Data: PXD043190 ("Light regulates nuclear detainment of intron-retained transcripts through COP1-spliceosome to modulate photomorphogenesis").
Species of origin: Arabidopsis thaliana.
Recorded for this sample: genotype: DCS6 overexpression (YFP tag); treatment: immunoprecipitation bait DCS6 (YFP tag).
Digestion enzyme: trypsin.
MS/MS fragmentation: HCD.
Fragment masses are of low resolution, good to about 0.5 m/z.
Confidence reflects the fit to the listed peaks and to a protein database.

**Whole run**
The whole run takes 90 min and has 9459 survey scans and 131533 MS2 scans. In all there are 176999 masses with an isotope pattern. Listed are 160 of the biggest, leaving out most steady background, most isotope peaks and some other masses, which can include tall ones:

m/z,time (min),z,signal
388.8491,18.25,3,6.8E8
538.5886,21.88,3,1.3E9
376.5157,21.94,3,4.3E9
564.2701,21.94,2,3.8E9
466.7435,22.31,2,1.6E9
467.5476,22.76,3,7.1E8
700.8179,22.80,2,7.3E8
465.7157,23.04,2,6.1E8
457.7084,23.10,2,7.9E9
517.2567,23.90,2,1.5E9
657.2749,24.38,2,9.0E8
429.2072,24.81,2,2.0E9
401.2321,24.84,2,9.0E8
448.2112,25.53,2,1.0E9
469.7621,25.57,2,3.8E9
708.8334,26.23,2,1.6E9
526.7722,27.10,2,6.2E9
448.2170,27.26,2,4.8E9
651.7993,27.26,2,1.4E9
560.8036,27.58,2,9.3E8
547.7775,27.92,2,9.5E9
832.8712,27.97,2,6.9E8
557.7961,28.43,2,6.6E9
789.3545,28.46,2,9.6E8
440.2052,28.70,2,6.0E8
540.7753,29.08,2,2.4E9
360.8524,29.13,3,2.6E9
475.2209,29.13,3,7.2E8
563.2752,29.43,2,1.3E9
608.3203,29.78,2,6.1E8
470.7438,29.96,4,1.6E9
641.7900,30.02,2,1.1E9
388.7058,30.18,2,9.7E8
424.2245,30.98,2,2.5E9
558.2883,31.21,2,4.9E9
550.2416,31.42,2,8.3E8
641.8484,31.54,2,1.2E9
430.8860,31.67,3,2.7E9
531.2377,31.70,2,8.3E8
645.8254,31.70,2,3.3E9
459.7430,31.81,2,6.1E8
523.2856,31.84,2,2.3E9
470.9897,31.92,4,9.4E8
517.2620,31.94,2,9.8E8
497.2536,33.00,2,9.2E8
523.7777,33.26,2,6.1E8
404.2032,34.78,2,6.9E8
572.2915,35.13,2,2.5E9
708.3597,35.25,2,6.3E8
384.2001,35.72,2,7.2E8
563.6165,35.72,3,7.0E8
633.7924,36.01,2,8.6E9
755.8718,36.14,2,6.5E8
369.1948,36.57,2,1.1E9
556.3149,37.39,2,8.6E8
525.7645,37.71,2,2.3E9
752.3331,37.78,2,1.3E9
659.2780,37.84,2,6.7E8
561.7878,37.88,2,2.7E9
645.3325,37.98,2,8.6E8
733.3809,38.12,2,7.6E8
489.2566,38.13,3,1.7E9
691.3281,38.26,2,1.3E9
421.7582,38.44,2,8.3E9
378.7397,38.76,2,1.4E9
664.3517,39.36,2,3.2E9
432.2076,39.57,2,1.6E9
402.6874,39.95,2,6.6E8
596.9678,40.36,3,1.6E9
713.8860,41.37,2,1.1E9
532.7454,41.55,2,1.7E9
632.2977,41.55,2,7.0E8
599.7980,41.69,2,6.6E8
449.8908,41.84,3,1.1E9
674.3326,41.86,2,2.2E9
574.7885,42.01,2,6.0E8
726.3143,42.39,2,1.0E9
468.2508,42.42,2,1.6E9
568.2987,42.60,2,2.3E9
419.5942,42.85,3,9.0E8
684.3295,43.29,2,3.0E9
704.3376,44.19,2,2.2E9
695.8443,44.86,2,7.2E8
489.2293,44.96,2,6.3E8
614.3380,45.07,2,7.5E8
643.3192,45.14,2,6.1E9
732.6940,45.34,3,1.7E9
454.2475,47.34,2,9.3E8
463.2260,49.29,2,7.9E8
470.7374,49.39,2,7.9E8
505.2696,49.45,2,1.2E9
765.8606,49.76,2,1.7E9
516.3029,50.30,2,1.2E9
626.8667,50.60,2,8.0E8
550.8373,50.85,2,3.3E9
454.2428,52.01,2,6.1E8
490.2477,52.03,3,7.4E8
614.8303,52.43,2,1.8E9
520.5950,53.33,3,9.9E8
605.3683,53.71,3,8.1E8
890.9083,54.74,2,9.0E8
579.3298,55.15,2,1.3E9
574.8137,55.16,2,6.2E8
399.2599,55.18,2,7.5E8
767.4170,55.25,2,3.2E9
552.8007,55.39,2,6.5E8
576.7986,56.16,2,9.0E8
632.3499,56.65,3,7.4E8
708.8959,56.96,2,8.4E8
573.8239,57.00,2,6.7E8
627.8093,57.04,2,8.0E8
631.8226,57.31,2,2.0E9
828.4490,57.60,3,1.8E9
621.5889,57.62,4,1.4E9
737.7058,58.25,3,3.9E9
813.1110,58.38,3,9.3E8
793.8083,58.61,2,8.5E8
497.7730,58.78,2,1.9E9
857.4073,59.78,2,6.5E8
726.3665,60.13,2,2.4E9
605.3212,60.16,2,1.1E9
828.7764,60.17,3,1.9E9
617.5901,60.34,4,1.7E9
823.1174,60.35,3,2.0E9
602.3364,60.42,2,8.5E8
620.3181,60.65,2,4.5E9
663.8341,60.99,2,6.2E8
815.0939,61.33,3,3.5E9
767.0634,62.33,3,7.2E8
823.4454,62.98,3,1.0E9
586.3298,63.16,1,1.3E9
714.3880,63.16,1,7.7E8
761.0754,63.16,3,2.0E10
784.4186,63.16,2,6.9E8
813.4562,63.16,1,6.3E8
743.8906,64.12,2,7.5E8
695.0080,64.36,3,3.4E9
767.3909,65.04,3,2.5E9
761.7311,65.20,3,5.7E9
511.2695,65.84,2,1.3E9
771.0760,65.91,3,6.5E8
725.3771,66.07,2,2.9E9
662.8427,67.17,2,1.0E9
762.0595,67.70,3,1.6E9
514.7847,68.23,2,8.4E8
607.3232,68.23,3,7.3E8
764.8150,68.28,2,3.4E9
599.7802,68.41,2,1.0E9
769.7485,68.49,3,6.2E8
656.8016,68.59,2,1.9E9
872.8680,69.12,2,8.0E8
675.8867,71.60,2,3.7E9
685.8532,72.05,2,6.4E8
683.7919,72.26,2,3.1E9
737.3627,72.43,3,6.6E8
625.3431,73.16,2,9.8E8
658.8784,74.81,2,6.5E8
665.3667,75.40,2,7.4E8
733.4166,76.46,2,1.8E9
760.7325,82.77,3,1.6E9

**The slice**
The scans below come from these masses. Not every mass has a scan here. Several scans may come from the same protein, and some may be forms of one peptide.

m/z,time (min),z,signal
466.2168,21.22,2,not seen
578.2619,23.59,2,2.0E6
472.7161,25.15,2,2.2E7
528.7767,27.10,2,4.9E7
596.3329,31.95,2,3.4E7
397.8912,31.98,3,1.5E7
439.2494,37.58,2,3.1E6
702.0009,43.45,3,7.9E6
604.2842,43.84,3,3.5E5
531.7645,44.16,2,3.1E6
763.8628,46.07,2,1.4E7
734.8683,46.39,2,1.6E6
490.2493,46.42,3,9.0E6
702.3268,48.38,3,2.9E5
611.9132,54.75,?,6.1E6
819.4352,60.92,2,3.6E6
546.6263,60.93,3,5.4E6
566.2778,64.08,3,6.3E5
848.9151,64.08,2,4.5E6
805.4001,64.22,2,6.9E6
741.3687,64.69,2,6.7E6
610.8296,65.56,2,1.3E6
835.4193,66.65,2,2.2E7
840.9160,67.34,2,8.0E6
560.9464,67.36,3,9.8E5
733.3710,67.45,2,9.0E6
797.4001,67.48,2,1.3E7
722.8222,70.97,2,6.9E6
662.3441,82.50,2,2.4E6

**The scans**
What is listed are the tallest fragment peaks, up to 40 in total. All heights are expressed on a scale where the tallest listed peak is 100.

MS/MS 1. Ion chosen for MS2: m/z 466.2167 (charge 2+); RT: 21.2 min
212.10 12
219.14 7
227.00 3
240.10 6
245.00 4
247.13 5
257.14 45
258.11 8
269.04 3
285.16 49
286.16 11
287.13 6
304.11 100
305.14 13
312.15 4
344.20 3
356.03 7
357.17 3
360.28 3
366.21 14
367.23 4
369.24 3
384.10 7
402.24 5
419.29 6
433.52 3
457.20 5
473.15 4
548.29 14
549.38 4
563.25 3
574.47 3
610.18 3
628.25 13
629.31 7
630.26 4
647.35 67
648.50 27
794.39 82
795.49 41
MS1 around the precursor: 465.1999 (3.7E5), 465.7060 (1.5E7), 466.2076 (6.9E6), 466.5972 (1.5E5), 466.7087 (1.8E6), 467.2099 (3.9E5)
Peak assignments:
304.11 y2 +ER
419.29 y3 +D
548.29 y4 +E
647.35 y5 +V
794.39 y6 +F
285.16 b2 +HF
384.10 b3 +V
628.25 b5 +ED
402.24 y3-NH3
366.21 b3-H2O
257.14 a2
457.20 parent-H2O++
549.38 y4 isotope
648.50 y5 isotope
795.49 y6 isotope
Top candidate: HFVEDER
P(correct): 99%
Protein: Coatomer subunit alpha-2 (At2g21390, Q9SJT9) (or a close relative)

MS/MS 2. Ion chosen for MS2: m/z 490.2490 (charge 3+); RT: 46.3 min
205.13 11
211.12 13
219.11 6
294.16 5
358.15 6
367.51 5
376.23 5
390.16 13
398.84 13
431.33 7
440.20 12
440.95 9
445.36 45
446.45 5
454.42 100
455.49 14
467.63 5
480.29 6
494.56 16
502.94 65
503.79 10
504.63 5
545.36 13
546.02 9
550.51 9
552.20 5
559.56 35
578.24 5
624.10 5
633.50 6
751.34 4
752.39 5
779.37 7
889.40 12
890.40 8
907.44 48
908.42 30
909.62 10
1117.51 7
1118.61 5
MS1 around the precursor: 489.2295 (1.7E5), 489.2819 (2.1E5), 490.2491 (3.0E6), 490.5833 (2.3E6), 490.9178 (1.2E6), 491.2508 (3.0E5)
Peak assignments:
205.13 y2 +VS
294.16 b3 +GVH
578.24 b5 +FH
779.37 b7 +NS
390.16 b7++
907.44 b8 +Q
454.42 b8++
502.94 b9++ +P
1117.51 b10 +L
559.56 b10++
889.40 b8-H2O
445.36 b8-H2O++
550.51 b10-H2O++
890.40 b8-H2O isotope
908.42 b8 isotope
1118.61 b10 isotope
Top candidate: GVHFHNSQPLFVS
P(correct): 99%
Protein: Coatomer subunit alpha-2 (At2g21390, Q9SJT9) (or a close relative)

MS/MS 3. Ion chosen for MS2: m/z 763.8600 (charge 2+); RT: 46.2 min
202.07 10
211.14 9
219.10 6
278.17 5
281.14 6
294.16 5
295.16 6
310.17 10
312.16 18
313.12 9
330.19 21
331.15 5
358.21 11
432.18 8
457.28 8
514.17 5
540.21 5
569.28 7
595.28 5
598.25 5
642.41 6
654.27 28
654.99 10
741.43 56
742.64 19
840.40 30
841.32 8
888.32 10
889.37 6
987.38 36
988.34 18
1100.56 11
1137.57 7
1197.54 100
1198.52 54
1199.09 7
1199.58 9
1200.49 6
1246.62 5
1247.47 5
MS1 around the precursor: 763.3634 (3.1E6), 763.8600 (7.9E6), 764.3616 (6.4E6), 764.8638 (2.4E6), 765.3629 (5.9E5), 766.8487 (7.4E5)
Peak assignments:
310.17 y2 +YK
654.27 y6
741.43 y7 +S
840.40 y8 +V
987.38 y9 +F
1100.56 y10 +L
1197.54 y11 +P
202.07 b2 +NS
330.19 b3 +Q
312.16 b3-H2O
841.32 y8 isotope
988.34 y9 isotope
1198.52 y11 isotope
Top candidate: NSQPLFVSGGDDYK
P(correct): 99%
Protein: Coatomer subunit alpha-2 (At2g21390, Q9SJT9) (or a close relative)

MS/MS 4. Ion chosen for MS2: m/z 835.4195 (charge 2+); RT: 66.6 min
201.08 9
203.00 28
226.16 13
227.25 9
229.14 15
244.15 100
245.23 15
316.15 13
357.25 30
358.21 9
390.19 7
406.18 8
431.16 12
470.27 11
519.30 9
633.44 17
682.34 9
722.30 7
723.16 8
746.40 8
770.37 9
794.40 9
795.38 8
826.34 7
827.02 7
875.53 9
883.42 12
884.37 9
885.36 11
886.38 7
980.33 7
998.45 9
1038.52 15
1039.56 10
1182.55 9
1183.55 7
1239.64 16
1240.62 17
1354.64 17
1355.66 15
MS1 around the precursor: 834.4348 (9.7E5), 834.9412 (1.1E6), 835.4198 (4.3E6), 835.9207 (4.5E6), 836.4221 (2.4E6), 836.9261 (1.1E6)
Peak assignments:
244.15 y2 +PK
357.25 y3 +I
470.27 y4 +I
633.44 y5 +Y
746.40 y6 +L
875.53 y7 +E
1038.52 y8 +Y
1239.64 y11 +GGS
1354.64 y12 +D
203.00 b2 +SD
316.15 b3 +L
431.16 b4 +D
226.16 y2-H2O
1182.55 y10 or b11-H2O
826.34 parent-H2O++
358.21 y3 isotope
1039.56 y8 isotope
1355.66 y12 isotope
Top candidate: SDLDGGSYELYIIPK
P(correct): 99%
Protein: Coatomer subunit alpha-2 (At2g21390, Q9SJT9) (or a close relative)

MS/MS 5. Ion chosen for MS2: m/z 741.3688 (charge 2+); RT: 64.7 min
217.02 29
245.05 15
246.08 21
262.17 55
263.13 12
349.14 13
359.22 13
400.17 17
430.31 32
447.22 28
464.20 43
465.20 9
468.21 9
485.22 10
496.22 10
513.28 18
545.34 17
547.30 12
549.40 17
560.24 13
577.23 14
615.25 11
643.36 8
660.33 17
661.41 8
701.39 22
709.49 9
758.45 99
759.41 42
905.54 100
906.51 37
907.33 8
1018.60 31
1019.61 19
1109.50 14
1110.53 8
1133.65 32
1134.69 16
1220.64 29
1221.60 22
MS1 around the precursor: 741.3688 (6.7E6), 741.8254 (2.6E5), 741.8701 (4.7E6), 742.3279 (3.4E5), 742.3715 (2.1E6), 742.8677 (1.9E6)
Peak assignments:
246.08 y2 +VK
359.22 y3 +I
430.31 y4 +A
545.34 y5 +D
701.39 y7 +GV
758.45 y8 +G
905.54 y9 +F
1018.60 y10 +L
1133.65 y11 +D
1220.64 y12 +S
262.17 b2 +M(ox)N
349.14 b3 +S
464.20 b4 +D
577.23 b5 +L
245.05 b2-NH3
447.22 b4-NH3
560.24 b5-NH3
465.20 b4 isotope
759.41 y8 isotope
906.51 y9 isotope
1019.61 y10 isotope
1134.69 y11 isotope
1221.60 y12 isotope
Top candidate: M(ox)NSDLFGGVDAIVK
P(correct): 99%
Protein: Coatomer subunit alpha-2 (At2g21390, Q9SJT9) (or a close relative)

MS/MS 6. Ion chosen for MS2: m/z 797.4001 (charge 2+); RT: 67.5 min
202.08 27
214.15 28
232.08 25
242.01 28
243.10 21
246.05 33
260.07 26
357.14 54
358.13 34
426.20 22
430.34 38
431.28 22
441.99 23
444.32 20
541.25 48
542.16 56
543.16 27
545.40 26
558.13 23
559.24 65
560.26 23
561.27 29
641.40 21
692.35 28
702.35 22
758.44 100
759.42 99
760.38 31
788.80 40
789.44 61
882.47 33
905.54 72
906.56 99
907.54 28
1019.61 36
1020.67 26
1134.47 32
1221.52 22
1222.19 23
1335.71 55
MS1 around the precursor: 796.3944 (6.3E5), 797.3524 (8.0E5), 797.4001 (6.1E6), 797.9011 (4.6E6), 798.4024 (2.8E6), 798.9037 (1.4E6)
Against scan 5, the neutral mass is about 112.06 Da heavier. Recurring here: scan 5's y2, y4, y5, y8 and y9.
Peak assignments:
246.05 y2 +VK
430.34 y4 +AI
545.40 y5 +D
758.44 y8 +GGV
905.54 y9 +F
260.07 b2 +QM
242.01 b2-H2O
357.14 b3-NH3
558.13 b5-H2O
559.24 b5-NH3
232.08 a2
444.32 b4-NH3 or y9-H2O++
788.80 parent-H2O++
560.26 b5-NH3 isotope
Top candidate: QMNSDLFGGVDAIVK
P(correct): 90%
Protein: Coatomer subunit alpha-2 (At2g21390, Q9SJT9) (or a close relative)

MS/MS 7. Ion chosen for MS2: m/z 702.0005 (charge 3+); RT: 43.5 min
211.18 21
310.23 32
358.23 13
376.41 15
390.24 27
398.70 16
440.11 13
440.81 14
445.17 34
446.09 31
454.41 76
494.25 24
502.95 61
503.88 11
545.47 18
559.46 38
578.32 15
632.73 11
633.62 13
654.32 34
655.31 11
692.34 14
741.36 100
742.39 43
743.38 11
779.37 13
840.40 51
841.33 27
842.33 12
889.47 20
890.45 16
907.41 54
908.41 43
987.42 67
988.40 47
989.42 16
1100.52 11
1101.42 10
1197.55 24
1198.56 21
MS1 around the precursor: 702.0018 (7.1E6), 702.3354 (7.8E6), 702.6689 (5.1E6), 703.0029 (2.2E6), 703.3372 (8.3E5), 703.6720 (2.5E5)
Against scan 3, this peptide measures about 577.27 Da heavier. Shared peaks include scan 3's y2, y6, y7, y8, y9, y10 and y11. Moved by the same mass: scan 3's b2 to 779.37 (b7 here), b3 to 907.41 (b8 here).
Peak assignments:
310.23 y2 +YK
654.32 y6
741.36 y7 +S
840.40 y8 +V
987.42 y9 +F
1100.52 y10 +L
1197.55 y11 +P
578.32 b5
692.34 b6 +N
779.37 b7 +S
390.24 b7++
907.41 b8 +Q
454.41 b8++
502.95 b9++ +P
559.46 b10++ +L
632.73 b11++ +F
655.31 y6 isotope
742.39 y7 isotope
841.33 y8 isotope
988.40 y9 isotope
1198.56 y11 isotope
Top candidate: GVHFHNSQPLFVSGGDDYK
P(correct): 99%
Protein: Coatomer subunit alpha-2 (At2g21390, Q9SJT9) (or a close relative)

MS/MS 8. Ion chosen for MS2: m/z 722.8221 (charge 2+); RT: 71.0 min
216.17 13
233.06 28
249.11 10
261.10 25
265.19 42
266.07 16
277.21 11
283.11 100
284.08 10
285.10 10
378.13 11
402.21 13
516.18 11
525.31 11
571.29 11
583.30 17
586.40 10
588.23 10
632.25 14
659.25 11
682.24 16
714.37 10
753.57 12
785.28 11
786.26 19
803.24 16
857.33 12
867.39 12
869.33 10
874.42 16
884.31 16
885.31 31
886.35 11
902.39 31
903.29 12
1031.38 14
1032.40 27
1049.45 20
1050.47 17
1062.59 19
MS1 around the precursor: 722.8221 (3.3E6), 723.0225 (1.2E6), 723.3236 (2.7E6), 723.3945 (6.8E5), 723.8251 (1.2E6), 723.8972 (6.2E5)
Peak assignments:
283.11 y2 +YT
216.17 b3 +SGA
402.21 b4 +W
632.25 b6 +DD
803.24 b8 +NG
902.39 b9 +V
1049.45 b10 +F
265.19 y2-H2O
525.31 y4-H2O
785.28 b8-H2O
786.26 b8-NH3
884.31 b9-H2O
885.31 b9-NH3
1031.38 b10-H2O
1032.40 b10-NH3
874.42 a9
886.35 b9-NH3 isotope
903.29 b9 isotope
Top candidate: SGAWDDNGVFIYT
P(correct): 99%
Protein: Coatomer subunit alpha-2 (At2g21390, Q9SJT9) (or a close relative)

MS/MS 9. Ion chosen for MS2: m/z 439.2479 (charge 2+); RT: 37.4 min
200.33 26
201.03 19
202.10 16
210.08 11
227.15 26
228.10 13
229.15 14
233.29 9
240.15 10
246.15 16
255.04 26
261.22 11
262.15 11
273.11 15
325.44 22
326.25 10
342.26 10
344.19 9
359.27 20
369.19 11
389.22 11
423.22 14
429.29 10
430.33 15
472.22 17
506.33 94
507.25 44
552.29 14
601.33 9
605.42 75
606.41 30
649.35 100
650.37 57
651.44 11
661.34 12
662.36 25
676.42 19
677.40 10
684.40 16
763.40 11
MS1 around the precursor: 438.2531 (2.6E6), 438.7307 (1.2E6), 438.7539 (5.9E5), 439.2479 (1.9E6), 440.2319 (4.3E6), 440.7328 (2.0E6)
Peak assignments:
246.15 y2 +AR
359.27 y3 +I
506.33 y4 +F
605.42 y5 +V
676.42 y6 +A
763.40 y7 +S
202.10 b3 +GGS
273.11 b4 +A
229.15 y2-NH3
342.26 y3-NH3
255.04 b4-H2O
430.33 parent-H2O++
606.41 y5 isotope
677.40 y6 isotope
Top candidate: GGSAVFIAR
P(correct): 99%
Protein: Coatomer subunit alpha-2 (At2g21390, Q9SJT9) (or a close relative)

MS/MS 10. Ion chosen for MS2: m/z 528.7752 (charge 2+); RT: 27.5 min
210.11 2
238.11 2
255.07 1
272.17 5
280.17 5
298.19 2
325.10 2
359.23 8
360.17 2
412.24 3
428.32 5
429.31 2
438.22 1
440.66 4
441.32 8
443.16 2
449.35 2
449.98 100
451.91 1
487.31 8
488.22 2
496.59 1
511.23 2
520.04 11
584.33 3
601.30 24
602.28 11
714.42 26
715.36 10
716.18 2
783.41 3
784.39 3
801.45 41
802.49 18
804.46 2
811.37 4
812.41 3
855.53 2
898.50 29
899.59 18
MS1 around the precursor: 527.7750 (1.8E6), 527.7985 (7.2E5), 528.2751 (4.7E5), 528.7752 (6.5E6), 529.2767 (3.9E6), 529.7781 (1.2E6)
Peak assignments:
272.17 y2 +PR
359.23 y3 +S
487.31 y4 +Q
601.30 y5 +N
714.42 y6 +L
801.45 y7 +S
898.50 y8 +P
449.98 y8++
584.33 y5-NH3
783.41 y7-H2O
784.39 y7-NH3
238.11 b3-H2O
438.22 b5-H2O
428.32 a5
520.04 parent-H2O++
360.17 y3 isotope
488.22 y4 isotope
602.28 y5 isotope
715.36 y6 isotope
802.49 y7 isotope
899.59 y8 isotope
Top candidate: GTPSLNQSPR
P(correct): 99%
Protein: Coatomer subunit alpha-2 (At2g21390, Q9SJT9) (or a close relative)

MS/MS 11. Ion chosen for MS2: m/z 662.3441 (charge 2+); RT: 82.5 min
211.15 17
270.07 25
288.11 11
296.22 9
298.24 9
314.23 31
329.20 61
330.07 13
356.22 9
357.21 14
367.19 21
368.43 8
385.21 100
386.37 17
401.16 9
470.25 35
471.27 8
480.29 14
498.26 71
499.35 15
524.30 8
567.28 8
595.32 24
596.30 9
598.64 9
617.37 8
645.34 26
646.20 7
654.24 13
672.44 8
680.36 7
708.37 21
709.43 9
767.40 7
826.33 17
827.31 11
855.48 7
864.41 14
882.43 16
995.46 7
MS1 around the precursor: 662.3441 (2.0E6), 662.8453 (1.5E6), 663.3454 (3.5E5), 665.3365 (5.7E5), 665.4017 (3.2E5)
Peak assignments:
329.20 y2 +FY
826.33 y7
288.11 b3 +SSL
385.21 b4 +P
498.26 b5 +I
595.32 b6 +P
882.43 b9 +TDA
995.46 b10 +I
270.07 b3-H2O
367.19 b4-H2O
480.29 b5-H2O
864.41 b9-H2O
357.21 a4
470.25 a5
567.28 a6
386.37 b4 isotope
499.35 b5 isotope
596.30 b6 isotope
827.31 y7 isotope
Top candidate: SSLPIPTDAIFY
P(correct): 99%
Protein: Coatomer subunit alpha-2 (At2g21390, Q9SJT9)

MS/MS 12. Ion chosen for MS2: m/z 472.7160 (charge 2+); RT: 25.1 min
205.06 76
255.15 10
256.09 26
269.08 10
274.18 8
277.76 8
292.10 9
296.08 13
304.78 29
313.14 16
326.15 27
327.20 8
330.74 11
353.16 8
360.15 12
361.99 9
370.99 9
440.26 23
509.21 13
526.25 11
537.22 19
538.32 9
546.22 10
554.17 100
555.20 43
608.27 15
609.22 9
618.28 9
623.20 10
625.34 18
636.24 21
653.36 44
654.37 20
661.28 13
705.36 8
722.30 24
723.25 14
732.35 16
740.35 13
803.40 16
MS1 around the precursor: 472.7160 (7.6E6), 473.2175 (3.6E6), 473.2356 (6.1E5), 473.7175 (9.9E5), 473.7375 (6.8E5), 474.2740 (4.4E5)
Peak assignments:
205.06 y2 +SV
292.10 y3 +S
326.15 b3 +GHM
440.26 b4 +N
554.17 b5 +N
653.36 b6 +V
740.35 b7 +S
274.18 y3-H2O
732.35 y7-H2O
537.22 b5-NH3
636.24 b6-NH3
722.30 b7-H2O
538.32 b5-NH3 isotope
555.20 b5 isotope
654.37 b6 isotope
723.25 b7-H2O isotope
Top candidate: GHMNNVSSV
P(correct): 99%
Protein: Coatomer subunit alpha-2 (At2g21390, Q9SJT9) (or a close relative)

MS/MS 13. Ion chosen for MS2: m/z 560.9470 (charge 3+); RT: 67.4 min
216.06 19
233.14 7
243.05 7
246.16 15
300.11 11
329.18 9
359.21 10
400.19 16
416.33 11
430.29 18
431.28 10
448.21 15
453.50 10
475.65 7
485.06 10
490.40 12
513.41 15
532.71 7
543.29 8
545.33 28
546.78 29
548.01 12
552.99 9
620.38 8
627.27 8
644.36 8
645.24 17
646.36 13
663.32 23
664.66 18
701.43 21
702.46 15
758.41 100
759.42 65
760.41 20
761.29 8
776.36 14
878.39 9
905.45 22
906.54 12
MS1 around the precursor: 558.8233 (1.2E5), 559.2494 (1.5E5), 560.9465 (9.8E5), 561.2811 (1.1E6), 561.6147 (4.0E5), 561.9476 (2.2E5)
Against scan 6, this peptide measures about 87.03 Da heavier. The peaks in common include scan 6's y2, y4, y5, y8 and y9.
Peak assignments:
246.16 y2 +VK
359.21 y3 +I
430.29 y4 +A
545.33 y5 +D
644.36 y6 +V
701.43 y7 +G
758.41 y8 +G
905.45 y9 +F
216.06 b2 +SQ
663.32 b6
776.36 b7 +L
627.27 y6-NH3
329.18 b3-H2O
645.24 b6-H2O
453.50 y9++ or b8-H2O++
906.54 y9 isotope
Top candidate: SQMNSDLFGGVDAIVK
P(correct): 99%
Protein: Coatomer subunit alpha-2 (At2g21390, Q9SJT9)

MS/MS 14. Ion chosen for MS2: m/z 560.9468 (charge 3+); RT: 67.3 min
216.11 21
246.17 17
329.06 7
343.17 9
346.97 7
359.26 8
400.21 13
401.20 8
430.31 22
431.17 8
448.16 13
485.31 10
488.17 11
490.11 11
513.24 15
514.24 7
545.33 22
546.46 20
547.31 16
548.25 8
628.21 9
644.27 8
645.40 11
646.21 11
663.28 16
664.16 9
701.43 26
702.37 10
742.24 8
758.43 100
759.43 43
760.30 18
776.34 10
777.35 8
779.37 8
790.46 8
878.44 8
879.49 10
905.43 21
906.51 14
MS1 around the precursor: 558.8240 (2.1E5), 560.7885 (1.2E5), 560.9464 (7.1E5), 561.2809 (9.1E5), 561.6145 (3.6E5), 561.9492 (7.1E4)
Same precursor as scan 13 and at about the same time. The peaks in common include scan 13's b7, y2, y3, y4, y5, y6, y7 and y8.
Peak assignments:
246.17 y2 +VK
359.26 y3 +I
430.31 y4 +A
545.33 y5 +D
644.27 y6 +V
701.43 y7 +G
758.43 y8 +G
216.11 b2 +SQ
548.25 b5 +MNS
663.28 b6 +D
776.34 b7 +L
329.06 b3-H2O
646.21 b6-NH3
905.43 y9 or b8-H2O
431.17 y4 isotope
664.16 b6 isotope
702.37 y7 isotope
759.43 y8 isotope
Top candidate: SQMNSDLFGGVDAIVK
P(correct): 99%
Protein: Coatomer subunit alpha-2 (At2g21390, Q9SJT9)

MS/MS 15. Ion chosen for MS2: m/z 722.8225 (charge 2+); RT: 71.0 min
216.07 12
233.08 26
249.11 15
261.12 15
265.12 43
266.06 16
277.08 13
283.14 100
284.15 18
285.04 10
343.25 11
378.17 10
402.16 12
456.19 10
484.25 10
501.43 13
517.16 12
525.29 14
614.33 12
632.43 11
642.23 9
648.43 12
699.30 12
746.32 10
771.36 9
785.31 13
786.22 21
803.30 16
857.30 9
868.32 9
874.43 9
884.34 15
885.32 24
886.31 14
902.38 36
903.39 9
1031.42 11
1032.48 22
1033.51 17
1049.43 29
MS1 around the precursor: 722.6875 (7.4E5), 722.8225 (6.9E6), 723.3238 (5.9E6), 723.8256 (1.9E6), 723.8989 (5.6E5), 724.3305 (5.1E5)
The same precursor as scan 8 and at about the same time. Recurring here: that scan's b3, b4, b8, b9, b10 and y2.
Peak assignments:
283.14 y2 +YT
642.23 y5 +VFI
699.30 y6 +G
216.07 b3 +SGA
402.16 b4 +W
517.16 b5 +D
746.32 b7 +DN
803.30 b8 +G
902.38 b9 +V
1049.43 b10 +F
265.12 y2-H2O
378.17 y3-H2O
525.29 y4-H2O
785.31 b8-H2O
786.22 b8-NH3
884.34 b9-H2O
885.32 b9-NH3
1031.42 b10-H2O
1032.48 b10-NH3
886.31 b9-NH3 isotope
903.39 b9 isotope
1033.51 b10-NH3 isotope
Top candidate: SGAWDDNGVFIYT
P(correct): 99%
Protein: Coatomer subunit alpha-2 (At2g21390, Q9SJT9) (or a close relative)

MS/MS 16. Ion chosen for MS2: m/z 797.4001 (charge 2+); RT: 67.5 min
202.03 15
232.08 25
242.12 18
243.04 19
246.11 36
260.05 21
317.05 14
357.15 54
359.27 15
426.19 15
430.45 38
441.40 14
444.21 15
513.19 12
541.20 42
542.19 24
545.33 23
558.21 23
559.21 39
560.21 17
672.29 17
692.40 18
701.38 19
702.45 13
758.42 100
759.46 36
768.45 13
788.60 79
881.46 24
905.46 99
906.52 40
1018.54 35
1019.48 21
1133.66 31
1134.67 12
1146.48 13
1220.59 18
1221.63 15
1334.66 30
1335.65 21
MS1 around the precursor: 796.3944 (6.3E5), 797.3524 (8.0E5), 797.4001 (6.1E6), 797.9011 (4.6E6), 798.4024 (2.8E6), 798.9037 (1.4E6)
Same precursor as scan 6 and at about the same time. Shared peaks include scan 6's b2, y2, y4, y5, y8 and y9.
Peak assignments:
246.11 y2 +VK
359.27 y3 +I
430.45 y4 +A
545.33 y5 +D
701.38 y7 +GV
758.42 y8 +G
905.46 y9 +F
1018.54 y10 +L
1133.66 y11 +D
1220.59 y12 +S
1334.66 y13 +N
260.05 b2 +QM
242.12 b2-H2O
243.04 b2-NH3
357.15 b3-NH3
558.21 b5-H2O
559.21 b5-NH3
672.29 b6-NH3
1146.48 b11-H2O
232.08 a2
444.21 b4-NH3 or y9-H2O++
788.60 parent-H2O++
560.21 b5-NH3 isotope
759.46 y8 isotope
906.52 y9 isotope
1019.48 y10 isotope
1134.67 y11 isotope
1221.63 y12 isotope
1335.65 y13 isotope
Top candidate: QMNSDLFGGVDAIVK
P(correct): 99%
Protein: Coatomer subunit alpha-2 (At2g21390, Q9SJT9) (or a close relative)

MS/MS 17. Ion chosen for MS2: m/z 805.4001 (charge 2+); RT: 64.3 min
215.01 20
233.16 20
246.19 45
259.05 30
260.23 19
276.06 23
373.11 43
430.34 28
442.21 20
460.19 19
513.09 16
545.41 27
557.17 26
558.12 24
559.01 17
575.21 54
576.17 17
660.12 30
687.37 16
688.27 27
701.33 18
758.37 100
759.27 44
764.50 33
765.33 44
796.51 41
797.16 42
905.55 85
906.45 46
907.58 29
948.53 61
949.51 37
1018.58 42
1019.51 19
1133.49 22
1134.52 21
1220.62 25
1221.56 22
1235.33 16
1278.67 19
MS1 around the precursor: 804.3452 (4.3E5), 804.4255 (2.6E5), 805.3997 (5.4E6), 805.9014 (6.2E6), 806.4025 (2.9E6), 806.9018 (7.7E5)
Against scan 6, this peptide measures about 16.00 Da heavier. Recurring here: scan 6's y2, y4, y5, y8 and y9. Shifted by that mass: that scan's b2 to 276.06.
Peak assignments:
246.19 y2 +VK
430.34 y4 +AI
545.41 y5 +D
701.33 y7 +GV
758.37 y8 +G
905.55 y9 +F
1018.58 y10 +L
1133.49 y11 +D
1220.62 y12 +S
276.06 b2 +QM(ox)
259.05 b2-NH3
373.11 b3-NH3
460.19 b4-NH3
575.21 b5-NH3
687.37 b6-H2O
688.27 b6-NH3
796.51 parent-H2O++
576.17 b5-NH3 isotope
759.27 y8 isotope
906.45 y9 isotope
1019.51 y10 isotope
1221.56 y12 isotope
Top candidate: QM(ox)NSDLFGGVDAIVK
P(correct): 99%
Protein: Coatomer subunit alpha-2 (At2g21390, Q9SJT9) (or a close relative)

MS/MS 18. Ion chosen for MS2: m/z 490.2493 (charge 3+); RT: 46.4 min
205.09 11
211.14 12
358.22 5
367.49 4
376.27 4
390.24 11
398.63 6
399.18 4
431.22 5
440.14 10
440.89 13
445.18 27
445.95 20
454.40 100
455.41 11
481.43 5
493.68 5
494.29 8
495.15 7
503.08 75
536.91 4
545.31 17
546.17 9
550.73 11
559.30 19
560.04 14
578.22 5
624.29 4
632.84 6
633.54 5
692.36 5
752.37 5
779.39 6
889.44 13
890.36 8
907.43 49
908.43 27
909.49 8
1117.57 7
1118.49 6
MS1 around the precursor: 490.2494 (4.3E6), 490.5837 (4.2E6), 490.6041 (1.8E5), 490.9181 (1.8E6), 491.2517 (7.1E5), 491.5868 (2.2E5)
The same precursor as scan 2 and at about the same time. Recurring here: that scan's b7, b7++, b8, b8++, b9++, b10, b10++ and y2.
Peak assignments:
205.09 y2 +VS
578.22 b5
692.36 b6 +N
779.39 b7 +S
390.24 b7++
907.43 b8 +Q
454.40 b8++
503.08 b9++ +P
1117.57 b10 +L
559.30 b10++
632.84 b11++ +F
545.31 y5-NH3
889.44 b8-H2O
445.18 b8-H2O++
550.73 b10-NH3++ or b10-H2O++
890.36 b8-H2O isotope
908.43 b8 isotope
1118.49 b10 isotope
Top candidate: GVHFHNSQPLFVS
P(correct): 99%
Protein: Coatomer subunit alpha-2 (At2g21390, Q9SJT9) (or a close relative)

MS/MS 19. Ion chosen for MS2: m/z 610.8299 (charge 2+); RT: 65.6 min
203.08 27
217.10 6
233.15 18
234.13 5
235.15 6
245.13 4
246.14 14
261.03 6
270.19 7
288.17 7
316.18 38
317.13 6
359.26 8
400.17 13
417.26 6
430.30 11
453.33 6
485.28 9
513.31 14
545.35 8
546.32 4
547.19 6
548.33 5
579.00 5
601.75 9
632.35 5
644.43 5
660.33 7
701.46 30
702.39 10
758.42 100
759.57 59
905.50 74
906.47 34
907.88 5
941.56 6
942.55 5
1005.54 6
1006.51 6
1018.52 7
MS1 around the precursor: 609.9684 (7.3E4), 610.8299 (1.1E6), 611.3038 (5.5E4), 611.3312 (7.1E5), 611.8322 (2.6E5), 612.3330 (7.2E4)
Relative to scan 6, the neutral mass is about 373.14 Da lighter. Shared peaks include that scan's y2, y4, y5, y8 and y9.
Peak assignments:
246.14 y2 +VK
359.26 y3 +I
430.30 y4 +A
545.35 y5 +D
644.43 y6 +V
701.46 y7 +G
758.42 y8 +G
905.50 y9 +F
453.33 y9++
1018.52 y10 +L
203.08 b2 +SD
316.18 b3 +L
288.17 a3
601.75 parent-H2O++
702.39 y7 isotope
759.57 y8 isotope
906.47 y9 isotope
Top candidate: SDLFGGVDAIVK
P(correct): 99%
Protein: Coatomer subunit alpha-2 (At2g21390, Q9SJT9) (or a close relative)

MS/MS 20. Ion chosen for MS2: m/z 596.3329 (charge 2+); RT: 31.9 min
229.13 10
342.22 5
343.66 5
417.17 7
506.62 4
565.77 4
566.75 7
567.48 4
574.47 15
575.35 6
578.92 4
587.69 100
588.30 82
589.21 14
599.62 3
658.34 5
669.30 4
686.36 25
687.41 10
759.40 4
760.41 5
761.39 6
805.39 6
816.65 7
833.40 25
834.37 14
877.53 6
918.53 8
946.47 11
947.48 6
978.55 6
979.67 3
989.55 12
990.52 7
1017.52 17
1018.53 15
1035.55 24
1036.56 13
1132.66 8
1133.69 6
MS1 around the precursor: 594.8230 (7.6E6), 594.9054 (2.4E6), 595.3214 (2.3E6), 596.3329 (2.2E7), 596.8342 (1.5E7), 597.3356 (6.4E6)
Peak assignments:
877.53 y9
978.55 y10 +T
1035.55 y11 +G
686.36 b8
343.66 b8++
833.40 b9 +F
417.17 b9++
946.47 b10 +I
1017.52 b11 +A
229.13 y2-NH3
342.22 y3-NH3
669.30 b8-NH3
805.39 a9
918.53 a10
989.55 a11
587.69 parent-H2O++
687.41 b8 isotope
834.37 b9 isotope
947.48 b10 isotope
979.67 y10 isotope
1036.56 y11 isotope
Top candidate: RGTGGSAVFIAR
P(correct): 99%
Protein: Coatomer subunit alpha-2 (At2g21390, Q9SJT9) (or a close relative)

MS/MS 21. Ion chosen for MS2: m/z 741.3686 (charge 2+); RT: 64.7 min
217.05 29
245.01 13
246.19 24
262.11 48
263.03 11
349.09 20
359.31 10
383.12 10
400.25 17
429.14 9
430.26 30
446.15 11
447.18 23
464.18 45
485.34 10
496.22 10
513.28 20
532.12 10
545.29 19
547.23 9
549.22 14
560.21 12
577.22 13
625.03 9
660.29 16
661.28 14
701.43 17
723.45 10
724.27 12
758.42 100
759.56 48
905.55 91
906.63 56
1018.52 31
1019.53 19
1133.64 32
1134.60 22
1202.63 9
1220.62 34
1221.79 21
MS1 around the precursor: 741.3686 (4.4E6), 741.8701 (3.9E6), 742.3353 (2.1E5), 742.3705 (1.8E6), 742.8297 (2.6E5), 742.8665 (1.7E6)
The same precursor as scan 5 and at about the same time. Shared peaks include scan 5's y4, y5, y7, y8, y9, y10, y11 and y12.
Peak assignments:
246.19 y2 +VK
359.31 y3 +I
430.26 y4 +A
545.29 y5 +D
701.43 y7 +GV
758.42 y8 +G
905.55 y9 +F
1018.52 y10 +L
1133.64 y11 +D
1220.62 y12 +S
262.11 b2 +M(ox)N
349.09 b3 +S
464.18 b4 +D
577.22 b5 +L
724.27 b6 +F
1202.63 y12-H2O
245.01 b2-NH3
446.15 b4-H2O
447.18 b4-NH3
560.21 b5-NH3
549.22 a5
759.56 y8 isotope
906.63 y9 isotope
1019.53 y10 isotope
1134.60 y11 isotope
1221.79 y12 isotope
Top candidate: M(ox)NSDLFGGVDAIVK
P(correct): 99%
Protein: Coatomer subunit alpha-2 (At2g21390, Q9SJT9) (or a close relative)

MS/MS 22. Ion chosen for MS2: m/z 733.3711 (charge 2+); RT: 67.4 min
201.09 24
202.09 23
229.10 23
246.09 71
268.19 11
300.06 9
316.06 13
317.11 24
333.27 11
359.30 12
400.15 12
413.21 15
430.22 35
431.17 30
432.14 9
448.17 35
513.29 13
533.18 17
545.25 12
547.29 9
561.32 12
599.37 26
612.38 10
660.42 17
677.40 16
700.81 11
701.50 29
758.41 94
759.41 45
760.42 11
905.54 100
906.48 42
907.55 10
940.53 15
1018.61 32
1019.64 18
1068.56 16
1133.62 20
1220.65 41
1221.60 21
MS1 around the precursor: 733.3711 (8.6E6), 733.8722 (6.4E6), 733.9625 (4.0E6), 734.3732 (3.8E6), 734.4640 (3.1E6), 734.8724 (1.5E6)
Relative to scan 21, this peptide measures about 16.00 Da lighter. The peaks in common include that scan's y4, y5, y7, y8, y9, y10, y11 and y12. Moved by the same mass: that scan's b3 to 333.27, b4 to 448.17, b5 to 561.32.
Peak assignments:
359.30 y3 +IVK
430.22 y4 +A
545.25 y5 +D
701.50 y7 +GV
758.41 y8 +G
905.54 y9 +F
1018.61 y10 +L
1133.62 y11 +D
1220.65 y12 +S
333.27 b3 +MNS
448.17 b4 +D
561.32 b5 +L
413.21 y4-NH3
229.10 b2-NH3
316.06 b3-NH3
533.18 a5
246.09 b2 or y2
759.41 y8 isotope
906.48 y9 isotope
1019.64 y10 isotope
1221.60 y12 isotope
Top candidate: MNSDLFGGVDAIVK
P(correct): 99%
Protein: Coatomer subunit alpha-2 (At2g21390, Q9SJT9) (or a close relative)

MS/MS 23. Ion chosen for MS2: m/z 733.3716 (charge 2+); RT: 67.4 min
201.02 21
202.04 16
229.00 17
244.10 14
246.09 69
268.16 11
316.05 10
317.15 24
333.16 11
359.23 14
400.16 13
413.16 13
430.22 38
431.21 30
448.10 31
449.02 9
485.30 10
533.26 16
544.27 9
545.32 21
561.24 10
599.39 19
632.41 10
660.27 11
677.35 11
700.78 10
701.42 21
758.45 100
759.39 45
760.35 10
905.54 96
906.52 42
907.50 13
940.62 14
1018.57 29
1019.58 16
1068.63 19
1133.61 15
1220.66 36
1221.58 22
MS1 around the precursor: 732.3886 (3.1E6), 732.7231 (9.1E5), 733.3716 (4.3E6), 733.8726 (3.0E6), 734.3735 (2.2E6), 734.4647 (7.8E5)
The same precursor as scan 22 and at about the same time. The peaks in common include that scan's y4, y5, y7, y8, y9, y10, y11 and y12.
Peak assignments:
359.23 y3 +IVK
430.22 y4 +A
545.32 y5 +D
701.42 y7 +GV
758.45 y8 +G
905.54 y9 +F
1018.57 y10 +L
1133.61 y11 +D
1220.66 y12 +S
333.16 b3 +MNS
448.10 b4 +D
561.24 b5 +L
229.00 b2-NH3
316.05 b3-NH3
544.27 b5-NH3
533.26 a5
246.09 b2 or y2
449.02 b4 isotope
759.39 y8 isotope
906.52 y9 isotope
1019.58 y10 isotope
1221.58 y12 isotope
Top candidate: MNSDLFGGVDAIVK
P(correct): 99%
Protein: Coatomer subunit alpha-2 (At2g21390, Q9SJT9) (or a close relative)

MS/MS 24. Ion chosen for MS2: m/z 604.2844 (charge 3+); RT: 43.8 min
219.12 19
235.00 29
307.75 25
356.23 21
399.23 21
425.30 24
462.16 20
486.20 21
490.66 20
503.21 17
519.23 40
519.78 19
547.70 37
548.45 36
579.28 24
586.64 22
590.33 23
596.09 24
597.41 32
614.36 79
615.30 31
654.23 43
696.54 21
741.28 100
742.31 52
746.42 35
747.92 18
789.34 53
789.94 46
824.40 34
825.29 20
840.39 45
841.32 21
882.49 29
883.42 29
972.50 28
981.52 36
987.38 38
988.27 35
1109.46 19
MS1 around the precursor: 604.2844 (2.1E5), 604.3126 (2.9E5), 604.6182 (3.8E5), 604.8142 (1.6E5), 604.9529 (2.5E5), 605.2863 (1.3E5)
Compared with scan 3, the neutral mass is about 284.13 Da heavier. Shared peaks include that scan's y6, y7, y8 and y9. Shifted by that mass: scan 3's b3 to 614.36 (b5 here).
Peak assignments:
425.30 y3 +DYK
597.41 y5 +GD
654.23 y6 +G
741.28 y7 +S
840.39 y8 +V
987.38 y9 +F
399.23 b3 +FHN
614.36 b5 +SQ
307.75 b5++
356.23 b6++ +P
824.40 b7 +L
590.33 y11-H2O++
486.20 b4 or b8++
579.28 b10++ or y5-H2O
615.30 b5 isotope
742.31 y7 isotope
825.29 b7 isotope
841.32 y8 isotope
Top candidate: FHNSQPLFVSGGDDYK
P(correct): 99%
Protein: Coatomer subunit alpha-2 (At2g21390, Q9SJT9) (or a close relative)

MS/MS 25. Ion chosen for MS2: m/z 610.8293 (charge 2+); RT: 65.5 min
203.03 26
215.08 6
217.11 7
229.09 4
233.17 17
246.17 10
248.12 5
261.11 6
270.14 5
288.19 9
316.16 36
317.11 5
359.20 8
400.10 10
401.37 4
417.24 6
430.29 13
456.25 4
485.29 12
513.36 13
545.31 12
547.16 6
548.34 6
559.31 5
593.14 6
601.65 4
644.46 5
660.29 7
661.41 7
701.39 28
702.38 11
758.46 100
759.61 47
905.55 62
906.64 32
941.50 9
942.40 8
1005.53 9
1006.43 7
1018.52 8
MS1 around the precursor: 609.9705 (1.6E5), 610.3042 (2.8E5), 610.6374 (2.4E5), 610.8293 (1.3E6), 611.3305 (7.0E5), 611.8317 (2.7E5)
Same precursor as scan 19 and at about the same time. Shared peaks include scan 19's y3, y4, y5, y6, y7, y8, y9 and y10.
Peak assignments:
246.17 y2 +VK
359.20 y3 +I
430.29 y4 +A
545.31 y5 +D
644.46 y6 +V
701.39 y7 +G
758.46 y8 +G
905.55 y9 +F
1018.52 y10 +L
203.03 b2 +SD
316.16 b3 +L
229.09 y2-NH3
559.31 b6-H2O
288.19 a3
702.38 y7 isotope
759.61 y8 isotope
906.64 y9 isotope
Top candidate: SDLFGGVDAIVK
P(correct): 99%
Protein: Coatomer subunit alpha-2 (At2g21390, Q9SJT9) (or a close relative)

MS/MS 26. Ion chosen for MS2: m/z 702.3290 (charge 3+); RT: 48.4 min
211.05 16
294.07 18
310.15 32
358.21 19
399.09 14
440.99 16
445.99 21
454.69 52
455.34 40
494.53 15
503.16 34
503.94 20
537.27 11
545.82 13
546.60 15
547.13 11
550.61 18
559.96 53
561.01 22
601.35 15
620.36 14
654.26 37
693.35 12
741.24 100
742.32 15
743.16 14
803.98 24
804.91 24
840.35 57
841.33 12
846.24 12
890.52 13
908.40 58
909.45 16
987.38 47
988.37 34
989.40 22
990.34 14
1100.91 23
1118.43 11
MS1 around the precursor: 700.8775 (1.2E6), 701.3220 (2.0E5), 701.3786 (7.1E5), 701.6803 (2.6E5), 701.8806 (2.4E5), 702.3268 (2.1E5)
Compared with scan 7, the neutral mass is about 0.99 Da heavier. Shared peaks include that scan's b8++, b9++, b10++, y2, y6, y7, y8 and y9.
Peak assignments:
310.15 y2 +YK
654.26 y6
741.24 y7 +S
840.35 y8 +V
987.38 y9 +F
294.07 b3 +GVH
693.35 b6 +FHN(deam)
908.40 b8 +SQ
454.69 b8++
503.16 b9++ +P
1118.43 b10 +L
559.96 b10++
494.53 y9++ or b9-H2O++
550.61 y10++ or b10-H2O++
742.32 y7 isotope
841.33 y8 isotope
909.45 b8 isotope
988.37 y9 isotope
Top candidate: GVHFHN(deam)SQPLFVSGGDDYK
P(correct): 90%
Not ruled out: GVHFHNSQ(deam)PLFVSGGDDYK - 5%
Protein: Coatomer subunit alpha-2 (At2g21390, Q9SJT9) (or a close relative)

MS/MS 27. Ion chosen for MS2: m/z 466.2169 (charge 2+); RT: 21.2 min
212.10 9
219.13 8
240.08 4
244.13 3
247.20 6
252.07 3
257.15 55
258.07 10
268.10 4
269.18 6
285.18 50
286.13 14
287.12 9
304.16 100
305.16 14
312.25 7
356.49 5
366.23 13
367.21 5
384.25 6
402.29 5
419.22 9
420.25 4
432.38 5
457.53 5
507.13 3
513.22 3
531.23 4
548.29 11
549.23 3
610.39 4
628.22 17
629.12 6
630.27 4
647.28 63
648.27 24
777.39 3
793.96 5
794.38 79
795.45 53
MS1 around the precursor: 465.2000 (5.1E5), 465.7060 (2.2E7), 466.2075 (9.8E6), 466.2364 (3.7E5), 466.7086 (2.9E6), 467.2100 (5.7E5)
The same precursor as scan 1 and at about the same time. Recurring here: scan 1's b2, b3, b5, y2, y3, y4, y5 and y6.
Peak assignments:
304.16 y2 +ER
419.22 y3 +D
548.29 y4 +E
647.28 y5 +V
794.38 y6 +F
285.18 b2 +HF
384.25 b3 +V
513.22 b4 +E
628.22 b5 +D
531.23 y4-NH3
777.39 y6-NH3
366.23 b3-H2O
610.39 b5-H2O
257.15 a2
549.23 y4 isotope
629.12 b5 isotope
648.27 y5 isotope
795.45 y6 isotope
Top candidate: HFVEDER
P(correct): 99%
Protein: Coatomer subunit alpha-2 (At2g21390, Q9SJT9) (or a close relative)

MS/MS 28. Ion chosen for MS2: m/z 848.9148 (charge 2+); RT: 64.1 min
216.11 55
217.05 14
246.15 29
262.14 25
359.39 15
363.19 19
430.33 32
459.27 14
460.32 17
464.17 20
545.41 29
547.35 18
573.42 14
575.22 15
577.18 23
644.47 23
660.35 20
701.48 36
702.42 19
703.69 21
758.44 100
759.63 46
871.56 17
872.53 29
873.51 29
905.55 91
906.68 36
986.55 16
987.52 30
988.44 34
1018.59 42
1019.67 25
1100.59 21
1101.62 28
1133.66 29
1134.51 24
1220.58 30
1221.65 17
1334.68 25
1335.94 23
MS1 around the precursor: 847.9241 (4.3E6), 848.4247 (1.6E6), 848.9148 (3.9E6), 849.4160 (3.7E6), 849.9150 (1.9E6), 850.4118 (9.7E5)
Relative to scan 13, this peptide measures about 16.00 Da heavier. The peaks in common include scan 13's y2, y3, y4, y5, y6, y7, y8 and y9.
Peak assignments:
246.15 y2 +VK
359.39 y3 +I
430.33 y4 +A
545.41 y5 +D
644.47 y6 +V
701.48 y7 +G
758.44 y8 +G
905.55 y9 +F
1018.59 y10 +L
1133.66 y11 +D
1220.58 y12 +S
1334.68 y13 +N
216.11 b2 +SQ
363.19 b3 +M(ox)
459.27 b4-H2O
702.42 y7 isotope
759.63 y8 isotope
906.68 y9 isotope
1019.67 y10 isotope
1221.65 y12 isotope
Top candidate: SQM(ox)NSDLFGGVDAIVK
P(correct): 99%
Protein: Coatomer subunit alpha-2 (At2g21390, Q9SJT9)

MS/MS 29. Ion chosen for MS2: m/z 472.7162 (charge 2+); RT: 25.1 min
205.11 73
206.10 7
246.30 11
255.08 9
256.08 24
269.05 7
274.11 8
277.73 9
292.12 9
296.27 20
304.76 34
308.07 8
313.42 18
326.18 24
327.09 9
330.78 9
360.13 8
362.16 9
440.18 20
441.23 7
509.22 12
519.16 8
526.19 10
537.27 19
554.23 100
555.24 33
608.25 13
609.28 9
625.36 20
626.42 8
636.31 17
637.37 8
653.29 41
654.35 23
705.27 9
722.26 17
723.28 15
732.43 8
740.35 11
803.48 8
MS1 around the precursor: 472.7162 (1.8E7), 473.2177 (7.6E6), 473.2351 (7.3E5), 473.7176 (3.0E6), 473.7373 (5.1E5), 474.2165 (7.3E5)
Same precursor as scan 12 and at about the same time. Recurring here: scan 12's b3, b4, b5, b6, b7, y2 and y3.
Peak assignments:
205.11 y2 +SV
292.12 y3 +S
326.18 b3 +GHM
440.18 b4 +N
554.23 b5 +N
277.73 b5++
653.29 b6 +V
740.35 b7 +S
274.11 y3-H2O
308.07 b3-H2O
537.27 b5-NH3
636.31 b6-NH3
722.26 b7-H2O
526.19 a5
441.23 b4 isotope
555.24 b5 isotope
637.37 b6-NH3 isotope
654.35 b6 isotope
Top candidate: GHMNNVSSV
P(correct): 99%
Protein: Coatomer subunit alpha-2 (At2g21390, Q9SJT9) (or a close relative)

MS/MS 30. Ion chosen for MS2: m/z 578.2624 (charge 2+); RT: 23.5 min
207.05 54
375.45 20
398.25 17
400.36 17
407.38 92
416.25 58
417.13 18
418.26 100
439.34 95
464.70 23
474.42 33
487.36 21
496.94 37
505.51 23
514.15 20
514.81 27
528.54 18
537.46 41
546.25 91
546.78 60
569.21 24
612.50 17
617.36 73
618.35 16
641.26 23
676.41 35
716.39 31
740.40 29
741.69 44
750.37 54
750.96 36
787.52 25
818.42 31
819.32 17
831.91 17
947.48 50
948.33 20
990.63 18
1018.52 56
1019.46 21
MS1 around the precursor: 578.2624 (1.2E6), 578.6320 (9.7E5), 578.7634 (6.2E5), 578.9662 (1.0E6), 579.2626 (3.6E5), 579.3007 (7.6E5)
Peak assignments:
407.38 y3 +M(ox)IK
641.26 y5 +M(ox)S
740.40 y6 +V
439.34 y7++ +H
496.94 y8++ +D
416.25 b3 +YDH
375.45 b6++ +VM(ox)S
505.51 b8++ +M(ox)I
398.25 b3-H2O
569.21 parent-H2O++
417.13 b3 isotope
Top candidate: YDHVM(ox)SM(ox)IK
P(correct): 99%
Protein: Coatomer subunit alpha-2 (At2g21390, Q9SJT9) (or a close relative)

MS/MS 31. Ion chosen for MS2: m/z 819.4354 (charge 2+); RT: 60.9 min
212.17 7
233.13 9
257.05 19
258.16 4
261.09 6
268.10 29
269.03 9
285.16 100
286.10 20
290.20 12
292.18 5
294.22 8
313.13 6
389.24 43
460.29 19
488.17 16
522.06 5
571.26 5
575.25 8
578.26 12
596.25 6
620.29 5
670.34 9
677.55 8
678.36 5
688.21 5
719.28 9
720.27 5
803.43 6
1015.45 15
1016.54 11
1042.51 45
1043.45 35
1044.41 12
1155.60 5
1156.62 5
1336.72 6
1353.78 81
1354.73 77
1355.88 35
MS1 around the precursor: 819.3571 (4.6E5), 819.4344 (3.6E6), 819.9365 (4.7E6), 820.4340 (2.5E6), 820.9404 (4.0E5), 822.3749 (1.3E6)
Peak assignments:
290.20 y2 +DR
620.29 y6
719.28 y7 +V
1042.51 y10 +PLI
522.06 y10++
1155.60 y11 +L
1353.78 y13 +PT
677.55 y13++
285.16 b2 +FH
596.25 b5 +PTL
460.29 b8++ +PLI
1336.72 y13-NH3
268.10 b2-NH3
257.05 a2
578.26 b5-H2O or y11++
720.27 y7 isotope
1043.45 y10 isotope
1354.73 y13 isotope
Top candidate: FHPTLPLIVSGADDR
P(correct): 90%
Protein: Coatomer subunit alpha-2 (At2g21390, Q9SJT9) (or a close relative)

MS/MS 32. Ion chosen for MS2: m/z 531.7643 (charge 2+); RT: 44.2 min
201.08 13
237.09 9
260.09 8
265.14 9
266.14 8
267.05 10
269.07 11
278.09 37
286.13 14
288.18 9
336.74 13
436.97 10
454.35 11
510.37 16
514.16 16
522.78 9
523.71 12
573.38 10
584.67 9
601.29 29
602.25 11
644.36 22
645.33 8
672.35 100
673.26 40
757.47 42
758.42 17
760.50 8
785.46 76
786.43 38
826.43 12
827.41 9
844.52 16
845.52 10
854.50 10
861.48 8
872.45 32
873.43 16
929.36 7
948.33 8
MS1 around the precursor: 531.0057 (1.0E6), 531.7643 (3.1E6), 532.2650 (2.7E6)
Peak assignments:
278.09 y3 +SGD
286.13 b2 +ER
454.35 b4 +PA
601.29 b5 +F
672.35 b6 +A
336.74 b6++
785.46 b7 +L
872.45 b8 +S
929.36 b9 +G
260.09 y3-H2O
269.07 b2-NH3
854.50 b8-H2O
644.36 a6
757.47 a7
522.78 parent-H2O++
602.25 b5 isotope
673.26 b6 isotope
786.43 b7 isotope
873.43 b8 isotope
Top candidate: ERPAFALSGD
P(correct): 99%
Protein: Coatomer subunit alpha-2 (At2g21390, Q9SJT9) (or a close relative)

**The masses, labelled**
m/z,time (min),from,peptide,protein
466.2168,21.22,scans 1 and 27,HFVEDER,At2g21390 (or a close relative)
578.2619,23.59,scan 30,YDHVM(ox)SM(ox)IK,At2g21390 (or a close relative)
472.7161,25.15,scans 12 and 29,GHMNNVSSV,At2g21390 (or a close relative)
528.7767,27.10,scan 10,GTPSLNQSPR,At2g21390 (or a close relative)
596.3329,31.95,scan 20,RGTGGSAVFIAR,At2g21390 (or a close relative)
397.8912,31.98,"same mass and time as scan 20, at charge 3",RGTGGSAVFIAR,At2g21390 (or a close relative)
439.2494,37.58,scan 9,GGSAVFIAR,At2g21390 (or a close relative)
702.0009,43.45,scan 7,GVHFHNSQPLFVSGGDDYK,At2g21390 (or a close relative)
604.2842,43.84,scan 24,FHNSQPLFVSGGDDYK,At2g21390 (or a close relative)
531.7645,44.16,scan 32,ERPAFALSGD,At2g21390 (or a close relative)
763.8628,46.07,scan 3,NSQPLFVSGGDDYK,At2g21390 (or a close relative)
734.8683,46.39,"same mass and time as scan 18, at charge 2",GVHFHNSQPLFVS,At2g21390 (or a close relative)
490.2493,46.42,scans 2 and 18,GVHFHNSQPLFVS,At2g21390 (or a close relative)
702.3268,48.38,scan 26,GVHFHN(deam)SQPLFVSGGDDYK (site uncertain),At2g21390 (or a close relative)
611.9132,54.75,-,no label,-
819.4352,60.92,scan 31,FHPTLPLIVSGADDR,At2g21390 (or a close relative)
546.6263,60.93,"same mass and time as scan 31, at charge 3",FHPTLPLIVSGADDR,At2g21390 (or a close relative)
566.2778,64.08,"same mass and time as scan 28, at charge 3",SQM(ox)NSDLFGGVDAIVK,At2g21390
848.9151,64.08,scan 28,SQM(ox)NSDLFGGVDAIVK,At2g21390
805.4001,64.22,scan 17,QM(ox)NSDLFGGVDAIVK,At2g21390 (or a close relative)
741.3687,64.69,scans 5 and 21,M(ox)NSDLFGGVDAIVK,At2g21390 (or a close relative)
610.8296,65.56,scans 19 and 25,SDLFGGVDAIVK,At2g21390 (or a close relative)
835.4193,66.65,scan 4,SDLDGGSYELYIIPK,At2g21390 (or a close relative)
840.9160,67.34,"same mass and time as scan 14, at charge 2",SQMNSDLFGGVDAIVK,At2g21390
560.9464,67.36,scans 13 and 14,SQMNSDLFGGVDAIVK,At2g21390
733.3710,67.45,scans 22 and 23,MNSDLFGGVDAIVK,At2g21390 (or a close relative)
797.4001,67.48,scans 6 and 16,QMNSDLFGGVDAIVK,At2g21390 (or a close relative)
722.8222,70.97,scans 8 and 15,SGAWDDNGVFIYT,At2g21390 (or a close relative)
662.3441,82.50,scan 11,SSLPIPTDAIFY,At2g21390

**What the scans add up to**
- Scans 1, 2, 3, 4, 5, 6, 7, 8, 9, 10, 11, 12, 13, 14, 15, 16, 17, 18, 19, 20, 21, 22, 23, 24, 25, 26, 27, 28, 29, 30, 31 and 32: 19 peptides of Coatomer subunit alpha-2 (At2g21390, Q9SJT9). These scans cover residues 56-74, 182-197, 212-226, 246-254, 321-330, 360-369, 384-398, 412-423, 449-460, 534-546, 610-618 and 642-648 of its 1218 residues. 17 of the peptides could also come from a close relative.